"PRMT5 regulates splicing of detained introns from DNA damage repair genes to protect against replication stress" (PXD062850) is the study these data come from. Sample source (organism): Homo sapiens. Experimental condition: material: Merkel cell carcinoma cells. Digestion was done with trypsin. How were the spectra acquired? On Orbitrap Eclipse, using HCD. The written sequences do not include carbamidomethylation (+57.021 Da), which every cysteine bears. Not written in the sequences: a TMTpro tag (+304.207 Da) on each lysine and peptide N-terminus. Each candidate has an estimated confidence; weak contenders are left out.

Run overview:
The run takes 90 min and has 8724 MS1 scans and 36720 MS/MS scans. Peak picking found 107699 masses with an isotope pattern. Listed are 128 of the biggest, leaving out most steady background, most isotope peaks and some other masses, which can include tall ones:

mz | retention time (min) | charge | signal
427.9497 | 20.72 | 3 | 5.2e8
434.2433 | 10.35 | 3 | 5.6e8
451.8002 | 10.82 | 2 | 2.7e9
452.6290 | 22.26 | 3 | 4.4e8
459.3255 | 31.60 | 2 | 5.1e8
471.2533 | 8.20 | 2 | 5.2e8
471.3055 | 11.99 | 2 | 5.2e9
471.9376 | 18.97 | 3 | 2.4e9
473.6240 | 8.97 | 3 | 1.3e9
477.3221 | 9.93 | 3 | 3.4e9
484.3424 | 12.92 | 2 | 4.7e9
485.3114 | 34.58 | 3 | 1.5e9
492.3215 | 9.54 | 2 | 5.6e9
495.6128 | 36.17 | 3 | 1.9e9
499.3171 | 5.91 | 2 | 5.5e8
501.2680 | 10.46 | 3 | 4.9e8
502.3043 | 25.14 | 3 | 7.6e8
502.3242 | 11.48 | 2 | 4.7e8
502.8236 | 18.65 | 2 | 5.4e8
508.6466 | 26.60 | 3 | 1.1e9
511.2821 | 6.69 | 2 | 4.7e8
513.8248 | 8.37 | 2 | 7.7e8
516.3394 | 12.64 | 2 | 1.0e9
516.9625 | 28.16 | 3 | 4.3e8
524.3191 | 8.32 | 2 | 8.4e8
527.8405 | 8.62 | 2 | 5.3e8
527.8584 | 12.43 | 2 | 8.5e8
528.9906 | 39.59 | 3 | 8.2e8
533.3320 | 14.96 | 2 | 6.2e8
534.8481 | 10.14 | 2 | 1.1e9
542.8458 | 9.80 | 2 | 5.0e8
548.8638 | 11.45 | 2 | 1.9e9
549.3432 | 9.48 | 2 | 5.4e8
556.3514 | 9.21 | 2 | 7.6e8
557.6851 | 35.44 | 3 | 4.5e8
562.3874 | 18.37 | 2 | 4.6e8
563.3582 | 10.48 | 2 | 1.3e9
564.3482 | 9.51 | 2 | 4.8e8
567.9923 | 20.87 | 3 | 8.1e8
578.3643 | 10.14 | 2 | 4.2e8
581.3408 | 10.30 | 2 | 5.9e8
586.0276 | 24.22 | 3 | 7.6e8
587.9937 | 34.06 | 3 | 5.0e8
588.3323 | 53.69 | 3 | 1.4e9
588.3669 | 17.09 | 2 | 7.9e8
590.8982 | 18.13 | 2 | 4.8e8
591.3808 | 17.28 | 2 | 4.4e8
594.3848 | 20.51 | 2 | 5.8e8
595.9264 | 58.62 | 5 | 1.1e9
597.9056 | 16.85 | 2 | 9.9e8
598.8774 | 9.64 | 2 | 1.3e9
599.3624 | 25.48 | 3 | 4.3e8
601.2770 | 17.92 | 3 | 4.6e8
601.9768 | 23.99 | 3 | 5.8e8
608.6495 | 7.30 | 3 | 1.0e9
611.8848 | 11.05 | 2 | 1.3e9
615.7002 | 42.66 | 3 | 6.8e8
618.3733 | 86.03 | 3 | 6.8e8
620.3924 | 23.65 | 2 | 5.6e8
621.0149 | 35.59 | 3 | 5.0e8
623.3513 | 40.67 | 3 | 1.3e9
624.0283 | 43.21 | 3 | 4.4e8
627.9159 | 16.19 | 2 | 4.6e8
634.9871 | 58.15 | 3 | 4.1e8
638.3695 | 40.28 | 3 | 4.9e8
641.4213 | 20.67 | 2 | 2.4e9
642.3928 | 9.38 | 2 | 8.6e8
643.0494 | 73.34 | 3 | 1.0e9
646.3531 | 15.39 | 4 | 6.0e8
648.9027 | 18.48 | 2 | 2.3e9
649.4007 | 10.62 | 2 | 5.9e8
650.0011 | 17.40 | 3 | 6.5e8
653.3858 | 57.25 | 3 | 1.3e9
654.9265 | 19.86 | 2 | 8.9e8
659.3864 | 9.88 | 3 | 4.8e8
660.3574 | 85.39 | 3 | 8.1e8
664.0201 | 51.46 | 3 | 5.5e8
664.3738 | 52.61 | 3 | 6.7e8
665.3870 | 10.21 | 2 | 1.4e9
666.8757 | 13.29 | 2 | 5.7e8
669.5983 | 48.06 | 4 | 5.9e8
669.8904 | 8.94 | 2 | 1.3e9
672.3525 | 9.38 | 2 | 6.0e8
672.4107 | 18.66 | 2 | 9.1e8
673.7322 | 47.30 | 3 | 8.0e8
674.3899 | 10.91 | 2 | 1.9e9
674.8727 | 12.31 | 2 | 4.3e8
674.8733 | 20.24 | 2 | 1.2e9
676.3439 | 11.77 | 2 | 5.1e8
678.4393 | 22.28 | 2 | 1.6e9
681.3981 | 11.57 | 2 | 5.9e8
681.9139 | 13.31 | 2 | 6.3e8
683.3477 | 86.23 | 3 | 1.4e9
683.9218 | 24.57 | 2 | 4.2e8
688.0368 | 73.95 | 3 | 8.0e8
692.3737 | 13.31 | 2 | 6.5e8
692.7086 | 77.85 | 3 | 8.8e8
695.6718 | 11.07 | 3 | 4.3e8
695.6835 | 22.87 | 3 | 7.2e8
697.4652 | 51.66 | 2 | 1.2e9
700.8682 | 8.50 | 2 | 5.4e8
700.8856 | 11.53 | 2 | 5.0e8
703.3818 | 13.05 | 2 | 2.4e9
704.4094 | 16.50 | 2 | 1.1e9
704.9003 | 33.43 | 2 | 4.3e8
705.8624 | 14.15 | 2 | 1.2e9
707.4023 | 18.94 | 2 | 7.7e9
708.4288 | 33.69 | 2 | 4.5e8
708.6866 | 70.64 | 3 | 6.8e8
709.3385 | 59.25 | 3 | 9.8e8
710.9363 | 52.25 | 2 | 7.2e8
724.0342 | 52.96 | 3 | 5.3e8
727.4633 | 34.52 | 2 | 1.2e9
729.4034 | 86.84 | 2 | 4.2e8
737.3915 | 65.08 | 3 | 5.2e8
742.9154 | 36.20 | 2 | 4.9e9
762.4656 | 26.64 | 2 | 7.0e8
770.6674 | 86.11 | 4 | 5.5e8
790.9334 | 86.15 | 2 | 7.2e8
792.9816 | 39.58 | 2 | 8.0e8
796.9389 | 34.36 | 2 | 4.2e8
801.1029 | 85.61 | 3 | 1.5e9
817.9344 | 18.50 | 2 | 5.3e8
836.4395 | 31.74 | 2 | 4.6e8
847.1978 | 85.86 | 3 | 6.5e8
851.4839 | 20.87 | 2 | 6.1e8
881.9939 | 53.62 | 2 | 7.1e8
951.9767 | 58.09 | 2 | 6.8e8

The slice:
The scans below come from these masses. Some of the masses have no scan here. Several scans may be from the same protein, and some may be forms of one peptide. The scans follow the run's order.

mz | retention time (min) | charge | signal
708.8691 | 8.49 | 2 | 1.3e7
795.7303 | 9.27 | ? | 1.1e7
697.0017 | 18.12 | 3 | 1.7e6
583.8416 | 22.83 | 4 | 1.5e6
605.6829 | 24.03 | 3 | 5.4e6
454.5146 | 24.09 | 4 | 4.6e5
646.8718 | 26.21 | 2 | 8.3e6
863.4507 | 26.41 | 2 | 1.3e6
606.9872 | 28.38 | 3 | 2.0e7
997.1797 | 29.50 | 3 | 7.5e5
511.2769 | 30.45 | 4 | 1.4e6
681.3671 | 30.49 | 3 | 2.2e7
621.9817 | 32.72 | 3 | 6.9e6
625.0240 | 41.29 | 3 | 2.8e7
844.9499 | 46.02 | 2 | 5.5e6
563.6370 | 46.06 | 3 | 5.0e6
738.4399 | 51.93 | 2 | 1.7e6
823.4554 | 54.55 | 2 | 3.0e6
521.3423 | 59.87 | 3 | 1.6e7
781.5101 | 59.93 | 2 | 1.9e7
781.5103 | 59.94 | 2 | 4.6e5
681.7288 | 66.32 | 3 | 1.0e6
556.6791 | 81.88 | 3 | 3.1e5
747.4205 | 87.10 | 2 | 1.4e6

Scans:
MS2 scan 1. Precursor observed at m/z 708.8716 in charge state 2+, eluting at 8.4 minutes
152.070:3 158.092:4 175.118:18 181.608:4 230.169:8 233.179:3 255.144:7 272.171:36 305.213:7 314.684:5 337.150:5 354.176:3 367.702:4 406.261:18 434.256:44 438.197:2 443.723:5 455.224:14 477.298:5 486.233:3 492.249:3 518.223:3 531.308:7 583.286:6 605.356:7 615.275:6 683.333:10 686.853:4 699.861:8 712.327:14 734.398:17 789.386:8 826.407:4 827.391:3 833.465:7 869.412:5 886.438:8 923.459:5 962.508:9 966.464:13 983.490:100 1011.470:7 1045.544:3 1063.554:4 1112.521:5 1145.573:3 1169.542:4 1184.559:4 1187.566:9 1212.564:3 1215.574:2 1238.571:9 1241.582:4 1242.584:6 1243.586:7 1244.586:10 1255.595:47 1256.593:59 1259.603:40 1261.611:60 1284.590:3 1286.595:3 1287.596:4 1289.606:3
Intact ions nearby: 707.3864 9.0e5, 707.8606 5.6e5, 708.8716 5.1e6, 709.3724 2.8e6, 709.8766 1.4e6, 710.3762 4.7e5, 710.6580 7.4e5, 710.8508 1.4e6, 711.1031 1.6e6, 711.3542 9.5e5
Marked peaks:
- 175.12: y1 +R
- 272.17: y2 +P
- 789.39: y6
- 886.44: y7 +P
- 443.72: y7^2
- 983.49: y8 +P
- 492.25: y8^2
- 434.26: b1 +E
- 531.31: b2 +P
- 1145.57: b7
- 158.09: y1-17
- 255.14: y2-17
- 869.41: y7-17
- 966.46: y8-17
- 406.26: a1
- 699.86: precursor-18^2
- 455.22: int PPPY
- 486.23: int PPYQ
- 518.22: int PYQE
- 583.29: int PPPYQ
- 615.28: int PPYQE
- 712.33: int PPPYQE
- 305.21: whole tag
Sequence: EPPPYQEPR, 98%

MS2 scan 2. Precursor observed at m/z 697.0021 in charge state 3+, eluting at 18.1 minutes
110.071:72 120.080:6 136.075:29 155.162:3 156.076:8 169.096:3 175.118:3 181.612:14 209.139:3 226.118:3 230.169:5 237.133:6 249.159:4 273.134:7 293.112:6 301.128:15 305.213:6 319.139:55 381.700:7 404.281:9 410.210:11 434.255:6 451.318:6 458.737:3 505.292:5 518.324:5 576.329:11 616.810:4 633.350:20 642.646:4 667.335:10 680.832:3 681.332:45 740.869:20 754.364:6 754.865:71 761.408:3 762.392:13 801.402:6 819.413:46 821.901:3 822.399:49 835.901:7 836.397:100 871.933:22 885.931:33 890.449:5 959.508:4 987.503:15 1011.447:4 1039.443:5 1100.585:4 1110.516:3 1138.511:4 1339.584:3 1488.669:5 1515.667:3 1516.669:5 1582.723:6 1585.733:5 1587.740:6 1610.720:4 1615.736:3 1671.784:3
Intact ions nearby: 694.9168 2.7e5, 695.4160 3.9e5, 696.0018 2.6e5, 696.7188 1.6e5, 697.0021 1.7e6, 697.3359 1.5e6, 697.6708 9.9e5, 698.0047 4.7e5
Marked peaks:
- 319.14: y2 +HY
- 404.28: b1 +V
- 518.32: b2 +N
- 633.35: b3 +D
- 761.41: b4 +Q
- 890.45: b5 +E
- 616.81: b8^2 +GRE
- 681.33: b9^2 +E
- 754.87: b10^2 +F
- 1671.78: b11 +Y
- 836.40: b11^2
- 885.93: b12^2 +V
- 301.13: y2-18
- 209.14: int VH-28
- 237.13: int VH
- 110.07: H immonium
- 120.08: F immonium
- 136.08: Y immonium
- 305.21: whole tag
Sequence: VNDQEGREEFYVHY, 99%

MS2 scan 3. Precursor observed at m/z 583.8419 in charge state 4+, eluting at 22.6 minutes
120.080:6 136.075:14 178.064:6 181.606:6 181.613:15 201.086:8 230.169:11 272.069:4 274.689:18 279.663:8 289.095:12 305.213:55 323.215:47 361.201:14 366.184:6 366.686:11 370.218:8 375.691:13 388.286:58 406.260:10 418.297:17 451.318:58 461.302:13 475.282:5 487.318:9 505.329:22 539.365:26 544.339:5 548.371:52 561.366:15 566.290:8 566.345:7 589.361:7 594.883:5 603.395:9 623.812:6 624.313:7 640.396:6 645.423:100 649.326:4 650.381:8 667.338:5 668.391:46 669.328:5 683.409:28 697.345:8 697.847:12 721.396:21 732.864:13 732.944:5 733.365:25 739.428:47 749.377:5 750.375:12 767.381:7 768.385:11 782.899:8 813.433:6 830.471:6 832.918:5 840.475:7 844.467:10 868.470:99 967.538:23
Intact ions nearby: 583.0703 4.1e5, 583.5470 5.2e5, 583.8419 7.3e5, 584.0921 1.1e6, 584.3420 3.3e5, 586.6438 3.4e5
Marked peaks:
- 451.32: y1 +K
- 548.37: y2 +P
- 274.69: y2^2
- 645.42: y3 +P
- 323.22: y3^2
- 539.37: y4^2 +K
- 603.40: y5^2 +Q
- 683.41: y6^2 +C
- 732.94: y7^2 +V
- 418.30: b1 +L
- 505.33: b2 +S
- 668.39: b3 +Y
- 739.43: b4 +A
- 868.47: b5 +E
- 967.54: b6 +V
- 844.47: b9^2 +CQK
- 594.88: y5-17^2
- 487.32: b2-18
- 650.38: b3-18
- 640.40: a3
- 840.48: a5
- 201.09: int AE
- 289.10: int CQ
- 561.37: int QK
- 721.40: int CQK
- 136.08: Y immonium
- 305.21: whole tag
Sequence: LSYAEVCQKPPK, 99%

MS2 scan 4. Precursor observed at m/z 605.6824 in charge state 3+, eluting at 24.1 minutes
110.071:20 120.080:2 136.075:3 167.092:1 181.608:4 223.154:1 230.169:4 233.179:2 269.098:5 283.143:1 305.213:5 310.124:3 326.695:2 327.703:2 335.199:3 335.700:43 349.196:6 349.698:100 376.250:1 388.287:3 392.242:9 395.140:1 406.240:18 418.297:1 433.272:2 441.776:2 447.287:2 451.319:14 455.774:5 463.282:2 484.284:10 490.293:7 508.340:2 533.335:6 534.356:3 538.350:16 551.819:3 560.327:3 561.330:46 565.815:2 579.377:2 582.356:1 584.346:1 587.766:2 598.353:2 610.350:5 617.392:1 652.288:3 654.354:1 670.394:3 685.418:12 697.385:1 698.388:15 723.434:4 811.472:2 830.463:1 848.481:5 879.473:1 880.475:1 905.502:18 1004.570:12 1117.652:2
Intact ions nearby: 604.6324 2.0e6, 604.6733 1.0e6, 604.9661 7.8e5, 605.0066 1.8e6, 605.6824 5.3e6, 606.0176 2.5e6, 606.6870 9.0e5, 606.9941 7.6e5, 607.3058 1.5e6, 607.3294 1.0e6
Marked peaks:
- 451.32: y1 +K
- 538.35: y2 +S
- 685.42: y3 +F
- 848.48: y4 +Y
- 905.50: y5 +G
- 1004.57: y6 +V
- 1117.65: y7 +I
- 433.27: b1 +Q
- 490.29: b2 +G
- 561.33: b3 +A
- 698.39: b4 +H
- 349.70: b4^2
- 811.47: b5 +I
- 406.24: b5^2
- 455.77: b6^2 +V
- 484.28: b7^2 +G
- 565.82: b8^2 +Y
- 830.46: y4-18
- 533.34: a3
- 670.39: a4
- 110.07: H immonium
- 120.08: F immonium
- 136.08: Y immonium
- 305.21: whole tag
Sequence: QGAHIVGYFSK, 99%

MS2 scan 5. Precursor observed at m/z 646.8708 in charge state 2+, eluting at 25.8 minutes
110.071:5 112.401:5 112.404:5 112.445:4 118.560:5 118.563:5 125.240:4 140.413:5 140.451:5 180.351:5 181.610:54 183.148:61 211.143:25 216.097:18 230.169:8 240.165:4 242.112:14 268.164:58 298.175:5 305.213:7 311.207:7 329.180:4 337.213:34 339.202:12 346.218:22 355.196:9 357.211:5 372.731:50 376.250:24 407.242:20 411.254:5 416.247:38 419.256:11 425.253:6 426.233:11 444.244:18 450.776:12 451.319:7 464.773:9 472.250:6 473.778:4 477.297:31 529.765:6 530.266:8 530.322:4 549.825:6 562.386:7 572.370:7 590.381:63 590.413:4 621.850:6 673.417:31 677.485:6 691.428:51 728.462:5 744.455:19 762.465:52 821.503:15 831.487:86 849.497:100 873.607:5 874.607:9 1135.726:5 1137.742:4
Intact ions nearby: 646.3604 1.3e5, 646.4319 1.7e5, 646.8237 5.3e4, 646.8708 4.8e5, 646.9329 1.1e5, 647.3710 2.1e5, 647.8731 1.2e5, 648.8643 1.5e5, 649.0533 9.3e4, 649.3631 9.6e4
Marked peaks:
- 444.24: y5
- 376.25: b1 +A
- 477.30: b2 +T
- 590.38: b3 +L
- 691.43: b4 +T
- 762.47: b5 +A
- 849.50: b6 +S
- 216.10: y3-18
- 329.18: y4-18
- 426.23: y5-18
- 572.37: b3-18
- 673.42: b4-18
- 744.46: b5-18
- 831.49: b6-18
- 562.39: a3
- 821.50: a6
- 183.15: int PL-28
- 211.14: int PL
- 268.16: int PLG
- 298.18: int SPL
- 339.20: int PLGA
- 355.20: int SPLG
- 305.21: whole tag
Sequence: ATLTASPLGAS, 99%

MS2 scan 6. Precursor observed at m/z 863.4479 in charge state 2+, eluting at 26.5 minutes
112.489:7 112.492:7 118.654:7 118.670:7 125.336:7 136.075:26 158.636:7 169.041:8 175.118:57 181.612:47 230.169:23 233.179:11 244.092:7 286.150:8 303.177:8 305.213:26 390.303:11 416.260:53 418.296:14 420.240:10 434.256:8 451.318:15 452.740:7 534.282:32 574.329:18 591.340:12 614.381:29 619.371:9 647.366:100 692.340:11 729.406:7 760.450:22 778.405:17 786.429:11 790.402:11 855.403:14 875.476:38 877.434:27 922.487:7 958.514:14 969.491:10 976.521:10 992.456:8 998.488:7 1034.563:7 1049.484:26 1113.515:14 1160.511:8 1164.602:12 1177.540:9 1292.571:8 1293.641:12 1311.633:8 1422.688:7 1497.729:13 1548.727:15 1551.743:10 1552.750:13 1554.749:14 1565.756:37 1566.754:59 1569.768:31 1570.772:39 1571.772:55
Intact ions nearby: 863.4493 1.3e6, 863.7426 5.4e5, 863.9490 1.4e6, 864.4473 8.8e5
Marked peaks:
- 175.12: y1 +R
- 303.18: y2 +Q
- 416.26: y3 +L
- 1034.56: y8
- 434.26: b1 +E
- 692.34: b3 +EE
- 855.40: b4 +Y
- 286.15: y2-17
- 136.08: Y immonium
- 305.21: whole tag
Sequence: EEEYLQVDLQR, 99%
Probably co-isolated: DNLLDTYSADQGDSSEGGTLAR (3+), giving b2 534.28, y6 574.33, b3 647.37, b4 760.45, y8 790.40, b5 875.48, y9 877.43, b6 976.52, y10 992.46, y11 1049.48, y12 1177.54, y13 1292.57

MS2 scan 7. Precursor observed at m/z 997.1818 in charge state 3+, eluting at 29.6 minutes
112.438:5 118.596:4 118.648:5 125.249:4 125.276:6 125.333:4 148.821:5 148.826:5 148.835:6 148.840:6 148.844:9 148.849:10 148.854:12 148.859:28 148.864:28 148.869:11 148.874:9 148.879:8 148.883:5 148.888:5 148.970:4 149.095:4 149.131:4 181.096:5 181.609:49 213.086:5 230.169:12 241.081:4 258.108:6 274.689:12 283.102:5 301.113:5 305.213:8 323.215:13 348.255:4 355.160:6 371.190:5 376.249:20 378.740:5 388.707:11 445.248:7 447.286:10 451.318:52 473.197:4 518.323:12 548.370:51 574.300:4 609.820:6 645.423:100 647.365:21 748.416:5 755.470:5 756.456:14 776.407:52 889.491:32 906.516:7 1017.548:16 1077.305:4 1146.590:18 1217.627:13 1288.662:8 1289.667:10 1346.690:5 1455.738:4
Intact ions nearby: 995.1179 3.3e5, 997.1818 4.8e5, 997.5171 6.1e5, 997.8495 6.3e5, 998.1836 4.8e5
Marked peaks:
- 451.32: y1 +K
- 548.37: y2 +P
- 274.69: y2^2
- 645.42: y3 +P
- 323.22: y3^2
- 376.25: b1 +A
- 447.29: b2 +A
- 518.32: b3 +A
- 647.37: b4 +E
- 776.41: b5 +E
- 889.49: b6 +L
- 1017.55: b7 +Q
- 1146.59: b8 +E
- 1217.63: b9 +A
- 1288.66: b10 +A
- 755.47: y4-18
- 756.46: y4-17
- 1455.74: b13-18
- 348.26: a1
- 748.42: a5
- 258.11: int QE
- 283.10: int ENG-18
- 301.11: int ENG
- 371.19: int ELQ
- 305.21: whole tag
- 1289.67: b10 isotope
Sequence: AAAEELQEAAGAGDGATENGVQPPK, 99%

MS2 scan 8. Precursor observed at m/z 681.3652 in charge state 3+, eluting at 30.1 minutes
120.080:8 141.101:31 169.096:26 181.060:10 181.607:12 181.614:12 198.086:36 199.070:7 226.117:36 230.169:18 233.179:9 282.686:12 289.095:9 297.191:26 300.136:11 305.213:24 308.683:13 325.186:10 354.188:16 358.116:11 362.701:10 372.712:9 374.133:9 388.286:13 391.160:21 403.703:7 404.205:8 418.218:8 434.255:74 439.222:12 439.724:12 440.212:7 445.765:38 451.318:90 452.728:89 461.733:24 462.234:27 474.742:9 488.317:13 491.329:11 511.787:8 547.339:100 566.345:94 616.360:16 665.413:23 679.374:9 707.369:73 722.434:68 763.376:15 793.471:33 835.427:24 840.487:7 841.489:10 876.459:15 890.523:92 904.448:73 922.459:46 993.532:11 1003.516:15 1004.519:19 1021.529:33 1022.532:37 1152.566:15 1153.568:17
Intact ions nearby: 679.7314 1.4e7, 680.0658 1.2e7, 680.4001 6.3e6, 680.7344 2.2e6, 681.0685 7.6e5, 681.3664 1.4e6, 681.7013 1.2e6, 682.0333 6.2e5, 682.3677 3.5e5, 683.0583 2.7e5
Marked peaks:
- 451.32: y1 +K
- 566.35: y2 +D
- 665.41: y3 +V
- 722.43: y4 +G
- 793.47: y5 +A
- 890.52: y6 +P
- 445.77: y6^2
- 434.26: b1 +E
- 547.34: b2 +L
- 707.37: b3 +C
- 835.43: b4 +Q
- 922.46: b5 +S
- 1021.53: b6 +V
- 1152.57: b7 +M
- 904.45: b5-18
- 1003.52: b6-18
- 679.37: a3
- 993.53: a6
- 141.10: int PA-28
- 169.10: int PA
- 226.12: int PAG
- 289.10: int CQ
- 300.14: int MPA
- 325.19: int PAGV
- 440.21: int PAGVD
- 305.21: whole tag
- 1004.52: b6-18 isotope
- 1022.53: b6 isotope
- 1153.57: b7 isotope
Sequence: ELCQSVMPAGVDK, 99%

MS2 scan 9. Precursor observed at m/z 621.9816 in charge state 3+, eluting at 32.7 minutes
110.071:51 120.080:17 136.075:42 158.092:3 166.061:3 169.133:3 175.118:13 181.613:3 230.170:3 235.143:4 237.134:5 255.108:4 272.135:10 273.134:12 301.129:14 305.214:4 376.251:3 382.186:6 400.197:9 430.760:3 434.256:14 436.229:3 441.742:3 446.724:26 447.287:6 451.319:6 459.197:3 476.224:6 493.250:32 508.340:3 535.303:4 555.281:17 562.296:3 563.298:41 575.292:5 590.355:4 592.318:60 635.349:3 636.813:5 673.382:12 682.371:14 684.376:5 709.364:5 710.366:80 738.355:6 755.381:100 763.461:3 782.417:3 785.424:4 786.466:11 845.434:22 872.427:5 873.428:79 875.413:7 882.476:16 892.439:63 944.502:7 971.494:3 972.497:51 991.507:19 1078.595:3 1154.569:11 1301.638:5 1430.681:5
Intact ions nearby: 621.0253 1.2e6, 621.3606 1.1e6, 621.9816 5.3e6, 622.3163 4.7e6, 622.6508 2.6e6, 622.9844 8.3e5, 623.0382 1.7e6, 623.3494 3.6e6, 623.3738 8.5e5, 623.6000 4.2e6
Marked peaks:
- 175.12: y1 +R
- 436.23: y3 +FN
- 493.25: y4 +G
- 592.32: y5 +V
- 755.38: y6 +Y
- 892.44: y7 +H
- 446.72: y7^2
- 991.51: y8 +V
- 1154.57: y9 +Y
- 1301.64: y10 +F
- 1430.68: y11 +E
- 434.26: b1 +E
- 563.30: b2 +E
- 710.37: b3 +F
- 873.43: b4 +Y
- 972.50: b5 +V
- 555.28: b6^2 +H
- 636.81: b7^2 +Y
- 158.09: y1-17
- 272.14: y2-17
- 476.22: y4-17
- 575.29: y5-17
- 738.36: y6-17
- 875.41: y7-17
- 535.30: a2
- 682.37: a3
- 845.43: a4
- 944.50: a5
- 237.13: int VH
- 273.13: int HY-28
- 301.13: int HY
- 400.20: int YVH
- 110.07: H immonium
- 120.08: F immonium
- 136.08: Y immonium
- 305.21: whole tag
Sequence: EEFYVHYVGFNR, 99%

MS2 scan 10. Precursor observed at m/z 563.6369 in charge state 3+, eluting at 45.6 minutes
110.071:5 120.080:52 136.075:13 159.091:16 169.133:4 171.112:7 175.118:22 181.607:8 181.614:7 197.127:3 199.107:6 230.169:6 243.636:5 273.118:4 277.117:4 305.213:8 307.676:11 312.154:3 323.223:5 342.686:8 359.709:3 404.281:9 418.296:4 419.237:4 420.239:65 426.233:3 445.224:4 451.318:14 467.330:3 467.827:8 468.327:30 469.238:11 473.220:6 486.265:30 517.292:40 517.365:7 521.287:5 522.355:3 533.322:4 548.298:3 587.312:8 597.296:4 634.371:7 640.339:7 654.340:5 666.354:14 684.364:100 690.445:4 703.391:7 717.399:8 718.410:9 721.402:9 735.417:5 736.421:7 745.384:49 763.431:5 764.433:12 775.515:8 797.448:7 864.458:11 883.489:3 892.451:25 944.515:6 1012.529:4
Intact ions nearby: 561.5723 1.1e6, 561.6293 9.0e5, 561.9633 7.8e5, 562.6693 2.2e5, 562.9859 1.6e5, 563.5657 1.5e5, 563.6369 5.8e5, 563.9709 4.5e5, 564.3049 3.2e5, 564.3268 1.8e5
Marked peaks:
- 175.12: y1 +R
- 486.27: y4 +PVD
- 243.64: y4^2
- 587.31: y5 +T
- 684.36: y6 +P
- 342.69: y6^2
- 797.45: y7 +I
- 944.52: y8 +F
- 420.24: b1 +D
- 517.29: b2 +P
- 745.38: b4 +PM
- 892.45: b5 +F
- 273.12: y2-17
- 469.24: y4-17
- 666.35: y6-18
- 864.46: a5
- 169.13: int PV-28
- 171.11: int PT-28
- 197.13: int PV
- 199.11: int PT
- 312.15: int PVD
- 473.22: int PPMF
- 120.08: F immonium
- 305.21: whole tag
Sequence: DPPMFIPTPVDR, 99%

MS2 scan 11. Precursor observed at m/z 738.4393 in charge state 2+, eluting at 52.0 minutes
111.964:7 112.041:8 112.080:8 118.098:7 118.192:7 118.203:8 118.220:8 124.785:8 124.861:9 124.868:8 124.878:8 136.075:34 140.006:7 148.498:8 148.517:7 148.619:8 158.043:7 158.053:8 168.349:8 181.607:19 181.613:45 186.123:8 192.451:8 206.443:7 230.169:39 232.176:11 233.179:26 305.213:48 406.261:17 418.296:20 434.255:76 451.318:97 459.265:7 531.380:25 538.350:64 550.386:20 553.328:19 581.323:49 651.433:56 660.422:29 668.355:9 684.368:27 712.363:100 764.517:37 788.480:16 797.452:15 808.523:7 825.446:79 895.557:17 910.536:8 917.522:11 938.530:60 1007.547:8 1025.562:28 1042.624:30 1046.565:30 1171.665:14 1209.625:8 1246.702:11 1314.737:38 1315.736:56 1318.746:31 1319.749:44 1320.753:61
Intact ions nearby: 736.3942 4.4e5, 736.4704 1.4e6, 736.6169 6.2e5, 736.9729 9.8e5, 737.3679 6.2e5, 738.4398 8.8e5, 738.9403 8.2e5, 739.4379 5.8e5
Marked peaks:
- 451.32: y1 +K
- 538.35: y2 +S
- 651.43: y3 +L
- 764.52: y4 +L
- 895.56: y5 +M
- 1042.62: y6 +F
- 434.26: b1 +E
- 581.32: b2 +F
- 712.36: b3 +M
- 825.45: b4 +L
- 938.53: b5 +L
- 1025.56: b6 +S
- 1007.55: b6-18
- 406.26: a1
- 553.33: a2
- 684.37: a3
- 797.45: a4
- 910.54: a5
- 305.21: whole tag
Sequence: EFMLLSK, 99%
Probably co-isolated: LIEQEEYLNVQVK (3+), giving b2 531.38, y2 550.39, b3 660.42, b4 788.48, b5 917.52, b6 1046.57, b7 1209.63

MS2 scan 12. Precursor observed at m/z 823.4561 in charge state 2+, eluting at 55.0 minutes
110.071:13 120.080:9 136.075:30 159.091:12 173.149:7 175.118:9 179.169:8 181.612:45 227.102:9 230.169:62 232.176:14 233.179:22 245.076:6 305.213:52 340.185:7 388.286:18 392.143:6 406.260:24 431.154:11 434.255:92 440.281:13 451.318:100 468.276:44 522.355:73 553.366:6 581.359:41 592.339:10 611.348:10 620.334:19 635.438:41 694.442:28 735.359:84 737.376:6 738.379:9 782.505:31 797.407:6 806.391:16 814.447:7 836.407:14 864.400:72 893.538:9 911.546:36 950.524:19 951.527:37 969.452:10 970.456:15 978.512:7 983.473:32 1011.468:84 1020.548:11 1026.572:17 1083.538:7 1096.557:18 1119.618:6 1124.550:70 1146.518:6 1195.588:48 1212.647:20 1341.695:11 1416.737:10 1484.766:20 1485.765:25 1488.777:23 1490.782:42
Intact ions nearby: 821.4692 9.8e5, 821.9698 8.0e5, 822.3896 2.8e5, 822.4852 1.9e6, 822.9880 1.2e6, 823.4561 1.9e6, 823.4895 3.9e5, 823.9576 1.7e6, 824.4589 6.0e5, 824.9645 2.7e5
Marked peaks:
- 451.32: y1 +K
- 522.36: y2 +A
- 635.44: y3 +L
- 782.51: y4 +F
- 911.55: y5 +E
- 1026.57: y6 +D
- 1212.65: y7 +W
- 434.26: b1 +E
- 620.33: b2 +W
- 735.36: b3 +D
- 864.40: b4 +E
- 1011.47: b5 +F
- 1124.55: b6 +L
- 1195.59: b7 +A
- 893.54: y5-18
- 406.26: a1
- 592.34: a2
- 836.41: a4
- 983.47: a5
- 1096.56: a6
- 814.45: precursor-18^2
- 245.08: int DE
- 392.14: int DEF
- 431.15: int WDE
- 120.08: F immonium
- 159.09: W immonium
- 305.21: whole tag
Sequence: EWDEFLAK, 99%

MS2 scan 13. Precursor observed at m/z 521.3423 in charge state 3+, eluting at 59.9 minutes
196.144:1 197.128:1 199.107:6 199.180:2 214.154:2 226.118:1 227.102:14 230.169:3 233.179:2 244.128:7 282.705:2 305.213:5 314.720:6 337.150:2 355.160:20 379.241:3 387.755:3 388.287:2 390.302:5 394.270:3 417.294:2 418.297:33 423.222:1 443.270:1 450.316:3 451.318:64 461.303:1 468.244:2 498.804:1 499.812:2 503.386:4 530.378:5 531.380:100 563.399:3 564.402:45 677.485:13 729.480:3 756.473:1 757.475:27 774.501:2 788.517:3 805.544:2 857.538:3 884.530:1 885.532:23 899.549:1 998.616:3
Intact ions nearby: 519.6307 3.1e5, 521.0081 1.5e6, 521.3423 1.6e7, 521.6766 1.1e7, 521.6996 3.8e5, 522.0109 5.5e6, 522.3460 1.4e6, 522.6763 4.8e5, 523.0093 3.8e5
Marked peaks:
- 451.32: y1 +K
- 564.40: y2 +I
- 282.71: y2^2
- 677.49: y3 +L
- 805.54: y4 +Q
- 418.30: b1 +L
- 531.38: b2 +L
- 757.48: b4 +PE
- 885.53: b5 +Q
- 998.62: b6 +L
- 788.52: y4-17
- 390.30: a1
- 503.39: a2
- 729.48: a4
- 857.54: a5
- 199.11: int PE-28
- 227.10: int PE
- 337.15: int PEQ-18
- 355.16: int PEQ
- 468.24: int LPEQ
- 305.21: whole tag
Sequence: LLPEQLIK, 90%; LLPEQIIK, 5%
Mass alone cannot separate the I and L versions.

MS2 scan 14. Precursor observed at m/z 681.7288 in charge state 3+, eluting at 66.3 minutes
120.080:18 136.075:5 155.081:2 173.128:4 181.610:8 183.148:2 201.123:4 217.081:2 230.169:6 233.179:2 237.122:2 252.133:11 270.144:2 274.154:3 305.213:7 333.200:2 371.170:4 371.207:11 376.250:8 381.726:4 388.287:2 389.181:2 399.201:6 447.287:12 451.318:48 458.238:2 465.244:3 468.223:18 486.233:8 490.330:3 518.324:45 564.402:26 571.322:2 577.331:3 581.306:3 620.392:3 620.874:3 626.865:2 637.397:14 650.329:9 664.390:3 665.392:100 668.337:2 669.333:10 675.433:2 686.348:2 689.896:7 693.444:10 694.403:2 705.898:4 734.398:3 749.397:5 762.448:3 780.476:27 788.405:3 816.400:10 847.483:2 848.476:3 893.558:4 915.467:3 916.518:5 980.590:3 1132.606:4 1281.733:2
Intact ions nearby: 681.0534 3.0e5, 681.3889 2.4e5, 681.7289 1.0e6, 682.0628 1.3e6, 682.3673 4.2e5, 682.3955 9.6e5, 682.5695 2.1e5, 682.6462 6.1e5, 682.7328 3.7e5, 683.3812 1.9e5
Marked peaks:
- 451.32: y1 +K
- 564.40: y2 +I
- 693.44: y3 +E
- 780.48: y4 +S
- 893.56: y5 +I
- 980.59: y6 +S
- 1281.73: y9 +PGF
- 689.90: y10^2 +P
- 376.25: b1 +A
- 447.29: b2 +A
- 518.32: b3 +A
- 665.39: b4 +F
- 762.45: b5 +P
- 916.52: b7 +PG
- 675.43: y3-18
- 1132.61: b9-18
- 490.33: a3
- 637.40: a4
- 155.08: int PG
- 173.13: int SI-28
- 201.12: int SI
- 217.08: int SE
- 252.13: int PPG
- 389.18: int PGFS
- 399.20: int FPPG
- 486.23: int PPGFS
- 120.08: F immonium
- 305.21: whole tag
Sequence: AAAFPPGFSISEIK, 99%

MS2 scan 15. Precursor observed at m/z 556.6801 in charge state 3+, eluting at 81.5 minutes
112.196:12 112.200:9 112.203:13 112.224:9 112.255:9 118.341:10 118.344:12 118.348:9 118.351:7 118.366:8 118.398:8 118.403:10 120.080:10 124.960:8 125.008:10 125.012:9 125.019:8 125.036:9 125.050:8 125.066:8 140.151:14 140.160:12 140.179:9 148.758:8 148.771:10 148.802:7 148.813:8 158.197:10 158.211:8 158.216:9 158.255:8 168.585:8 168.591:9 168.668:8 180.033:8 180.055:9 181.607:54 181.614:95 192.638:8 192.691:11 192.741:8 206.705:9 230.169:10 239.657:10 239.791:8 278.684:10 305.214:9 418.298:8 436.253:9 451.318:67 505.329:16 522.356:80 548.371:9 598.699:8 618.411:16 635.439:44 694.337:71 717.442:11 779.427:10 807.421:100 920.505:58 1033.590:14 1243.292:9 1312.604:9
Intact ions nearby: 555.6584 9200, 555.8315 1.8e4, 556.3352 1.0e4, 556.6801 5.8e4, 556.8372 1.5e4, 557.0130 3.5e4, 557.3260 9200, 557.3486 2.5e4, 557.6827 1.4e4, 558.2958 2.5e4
Marked peaks:
- 451.32: y1 +K
- 522.36: y2 +A
- 635.44: y3 +L
- 436.25: b1 +M
- 694.34: b3 +EE
- 807.42: b4 +L
- 920.51: b5 +L
- 1033.59: b6 +L
- 505.33: y2-17
- 618.41: y3-17
- 779.43: a4
- 305.21: whole tag
Sequence: MEELLLLAK, 99%

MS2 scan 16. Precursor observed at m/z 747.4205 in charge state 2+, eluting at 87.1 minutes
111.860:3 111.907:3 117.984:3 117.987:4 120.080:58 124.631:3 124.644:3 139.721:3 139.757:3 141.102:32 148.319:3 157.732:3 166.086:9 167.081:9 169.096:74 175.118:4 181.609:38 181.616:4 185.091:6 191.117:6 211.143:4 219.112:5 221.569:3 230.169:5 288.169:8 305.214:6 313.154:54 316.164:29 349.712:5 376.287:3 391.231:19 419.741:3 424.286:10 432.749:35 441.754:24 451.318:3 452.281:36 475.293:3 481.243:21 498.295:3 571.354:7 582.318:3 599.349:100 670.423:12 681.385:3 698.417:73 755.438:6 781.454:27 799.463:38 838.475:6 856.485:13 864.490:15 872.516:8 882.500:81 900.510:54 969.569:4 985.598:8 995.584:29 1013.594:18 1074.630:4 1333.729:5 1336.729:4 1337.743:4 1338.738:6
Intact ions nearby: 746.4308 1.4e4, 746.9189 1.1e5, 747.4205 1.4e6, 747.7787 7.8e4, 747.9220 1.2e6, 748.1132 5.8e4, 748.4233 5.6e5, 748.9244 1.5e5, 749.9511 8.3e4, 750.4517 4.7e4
Marked peaks:
- 166.09: y1 +F
- 313.15: y2 +F
- 481.24: y4 +PA
- 452.28: b1 +F
- 599.35: b2 +F
- 698.42: b3 +V
- 799.46: b4 +T
- 900.51: b5 +T
- 1013.59: b6 +L
- 781.45: b4-18
- 882.50: b5-18
- 995.58: b6-18
- 424.29: a1
- 571.35: a2
- 670.42: a3
- 872.52: a5
- 985.60: a6
- 141.10: int PA-28
- 169.10: int PA
- 191.12: int AF-28
- 211.14: int LP
- 219.11: int AF
- 316.16: int PAF
- 120.08: F immonium
- 305.21: whole tag
Sequence: FFVTTLPAFF, 99%

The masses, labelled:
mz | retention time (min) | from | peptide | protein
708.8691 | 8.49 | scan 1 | EPPPYQEPR | DDR1
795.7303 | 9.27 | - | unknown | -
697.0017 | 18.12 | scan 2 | VNDQEGREEFYVHY | KAT8
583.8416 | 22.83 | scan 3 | LSYAEVCQKPPK | LARP4
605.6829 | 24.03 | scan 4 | QGAHIVGYFSK | KAT8
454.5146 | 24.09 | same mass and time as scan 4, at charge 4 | QGAHIVGYFSK | KAT8
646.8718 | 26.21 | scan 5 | ATLTASPLGAS | CHAF1A
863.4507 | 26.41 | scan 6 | EEEYLQVDLQR | DDR1
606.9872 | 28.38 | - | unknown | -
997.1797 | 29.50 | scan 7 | AAAEELQEAAGAGDGATENGVQPPK | RPF1
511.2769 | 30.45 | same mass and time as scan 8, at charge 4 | ELCQSVMPAGVDK | NUP205
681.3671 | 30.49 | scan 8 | ELCQSVMPAGVDK | NUP205
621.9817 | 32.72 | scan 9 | EEFYVHYVGFNR | KAT8
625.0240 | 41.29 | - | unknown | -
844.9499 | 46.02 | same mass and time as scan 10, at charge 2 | DPPMFIPTPVDR | NUP205
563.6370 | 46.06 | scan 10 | DPPMFIPTPVDR | NUP205
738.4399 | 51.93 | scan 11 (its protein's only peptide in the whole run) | EFMLLSK | AKAP11 (rests on one peptide)
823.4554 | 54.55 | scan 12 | EWDEFLAK | CHAF1A
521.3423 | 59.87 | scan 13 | LLPEQLIK | NUP205 (or a close relative)
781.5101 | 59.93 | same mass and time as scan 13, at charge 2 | LLPEQLIK | NUP205 (or a close relative)
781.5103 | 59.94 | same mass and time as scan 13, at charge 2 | LLPEQLIK | NUP205 (or a close relative)
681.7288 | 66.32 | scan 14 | AAAFPPGFSISEIK | RPF1
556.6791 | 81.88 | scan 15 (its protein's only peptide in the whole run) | MEELLLLAK | TMEM62 (rests on one peptide)
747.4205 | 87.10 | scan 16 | FFVTTLPAFF | TMX4

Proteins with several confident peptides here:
- Scans 1 and 6: 2 peptides of Epithelial discoidin domain-containing receptor 1 (DDR1, Q08345). These scans cover residues 83-93 and 480-488 of its 913 residues.
- Scans 2, 4 and 9: 3 peptides of Histone acetyltransferase KAT8 (KAT8, Q9H7Z6). These scans cover residues 80-98 and 294-304 of its 458 residues.
- Scans 5 and 12: 2 peptides of Chromatin assembly factor 1 subunit A (CHAF1A, Q13111). These scans cover residues 667-674 and 946-956 of its 956 residues.
- Scans 7 and 14: 2 peptides of Ribosome production factor 1 (RPF1, Q9H9Y2). These scans cover residues 20-58 of its 349 residues.
- Scans 8, 10 and 13: 3 peptides of Nuclear pore complex protein Nup205 (NUP205, Q92621). These scans cover residues 85-92, 1604-1615 and 1853-1865 of its 2012 residues. 1 of the peptides could also come from a close relative.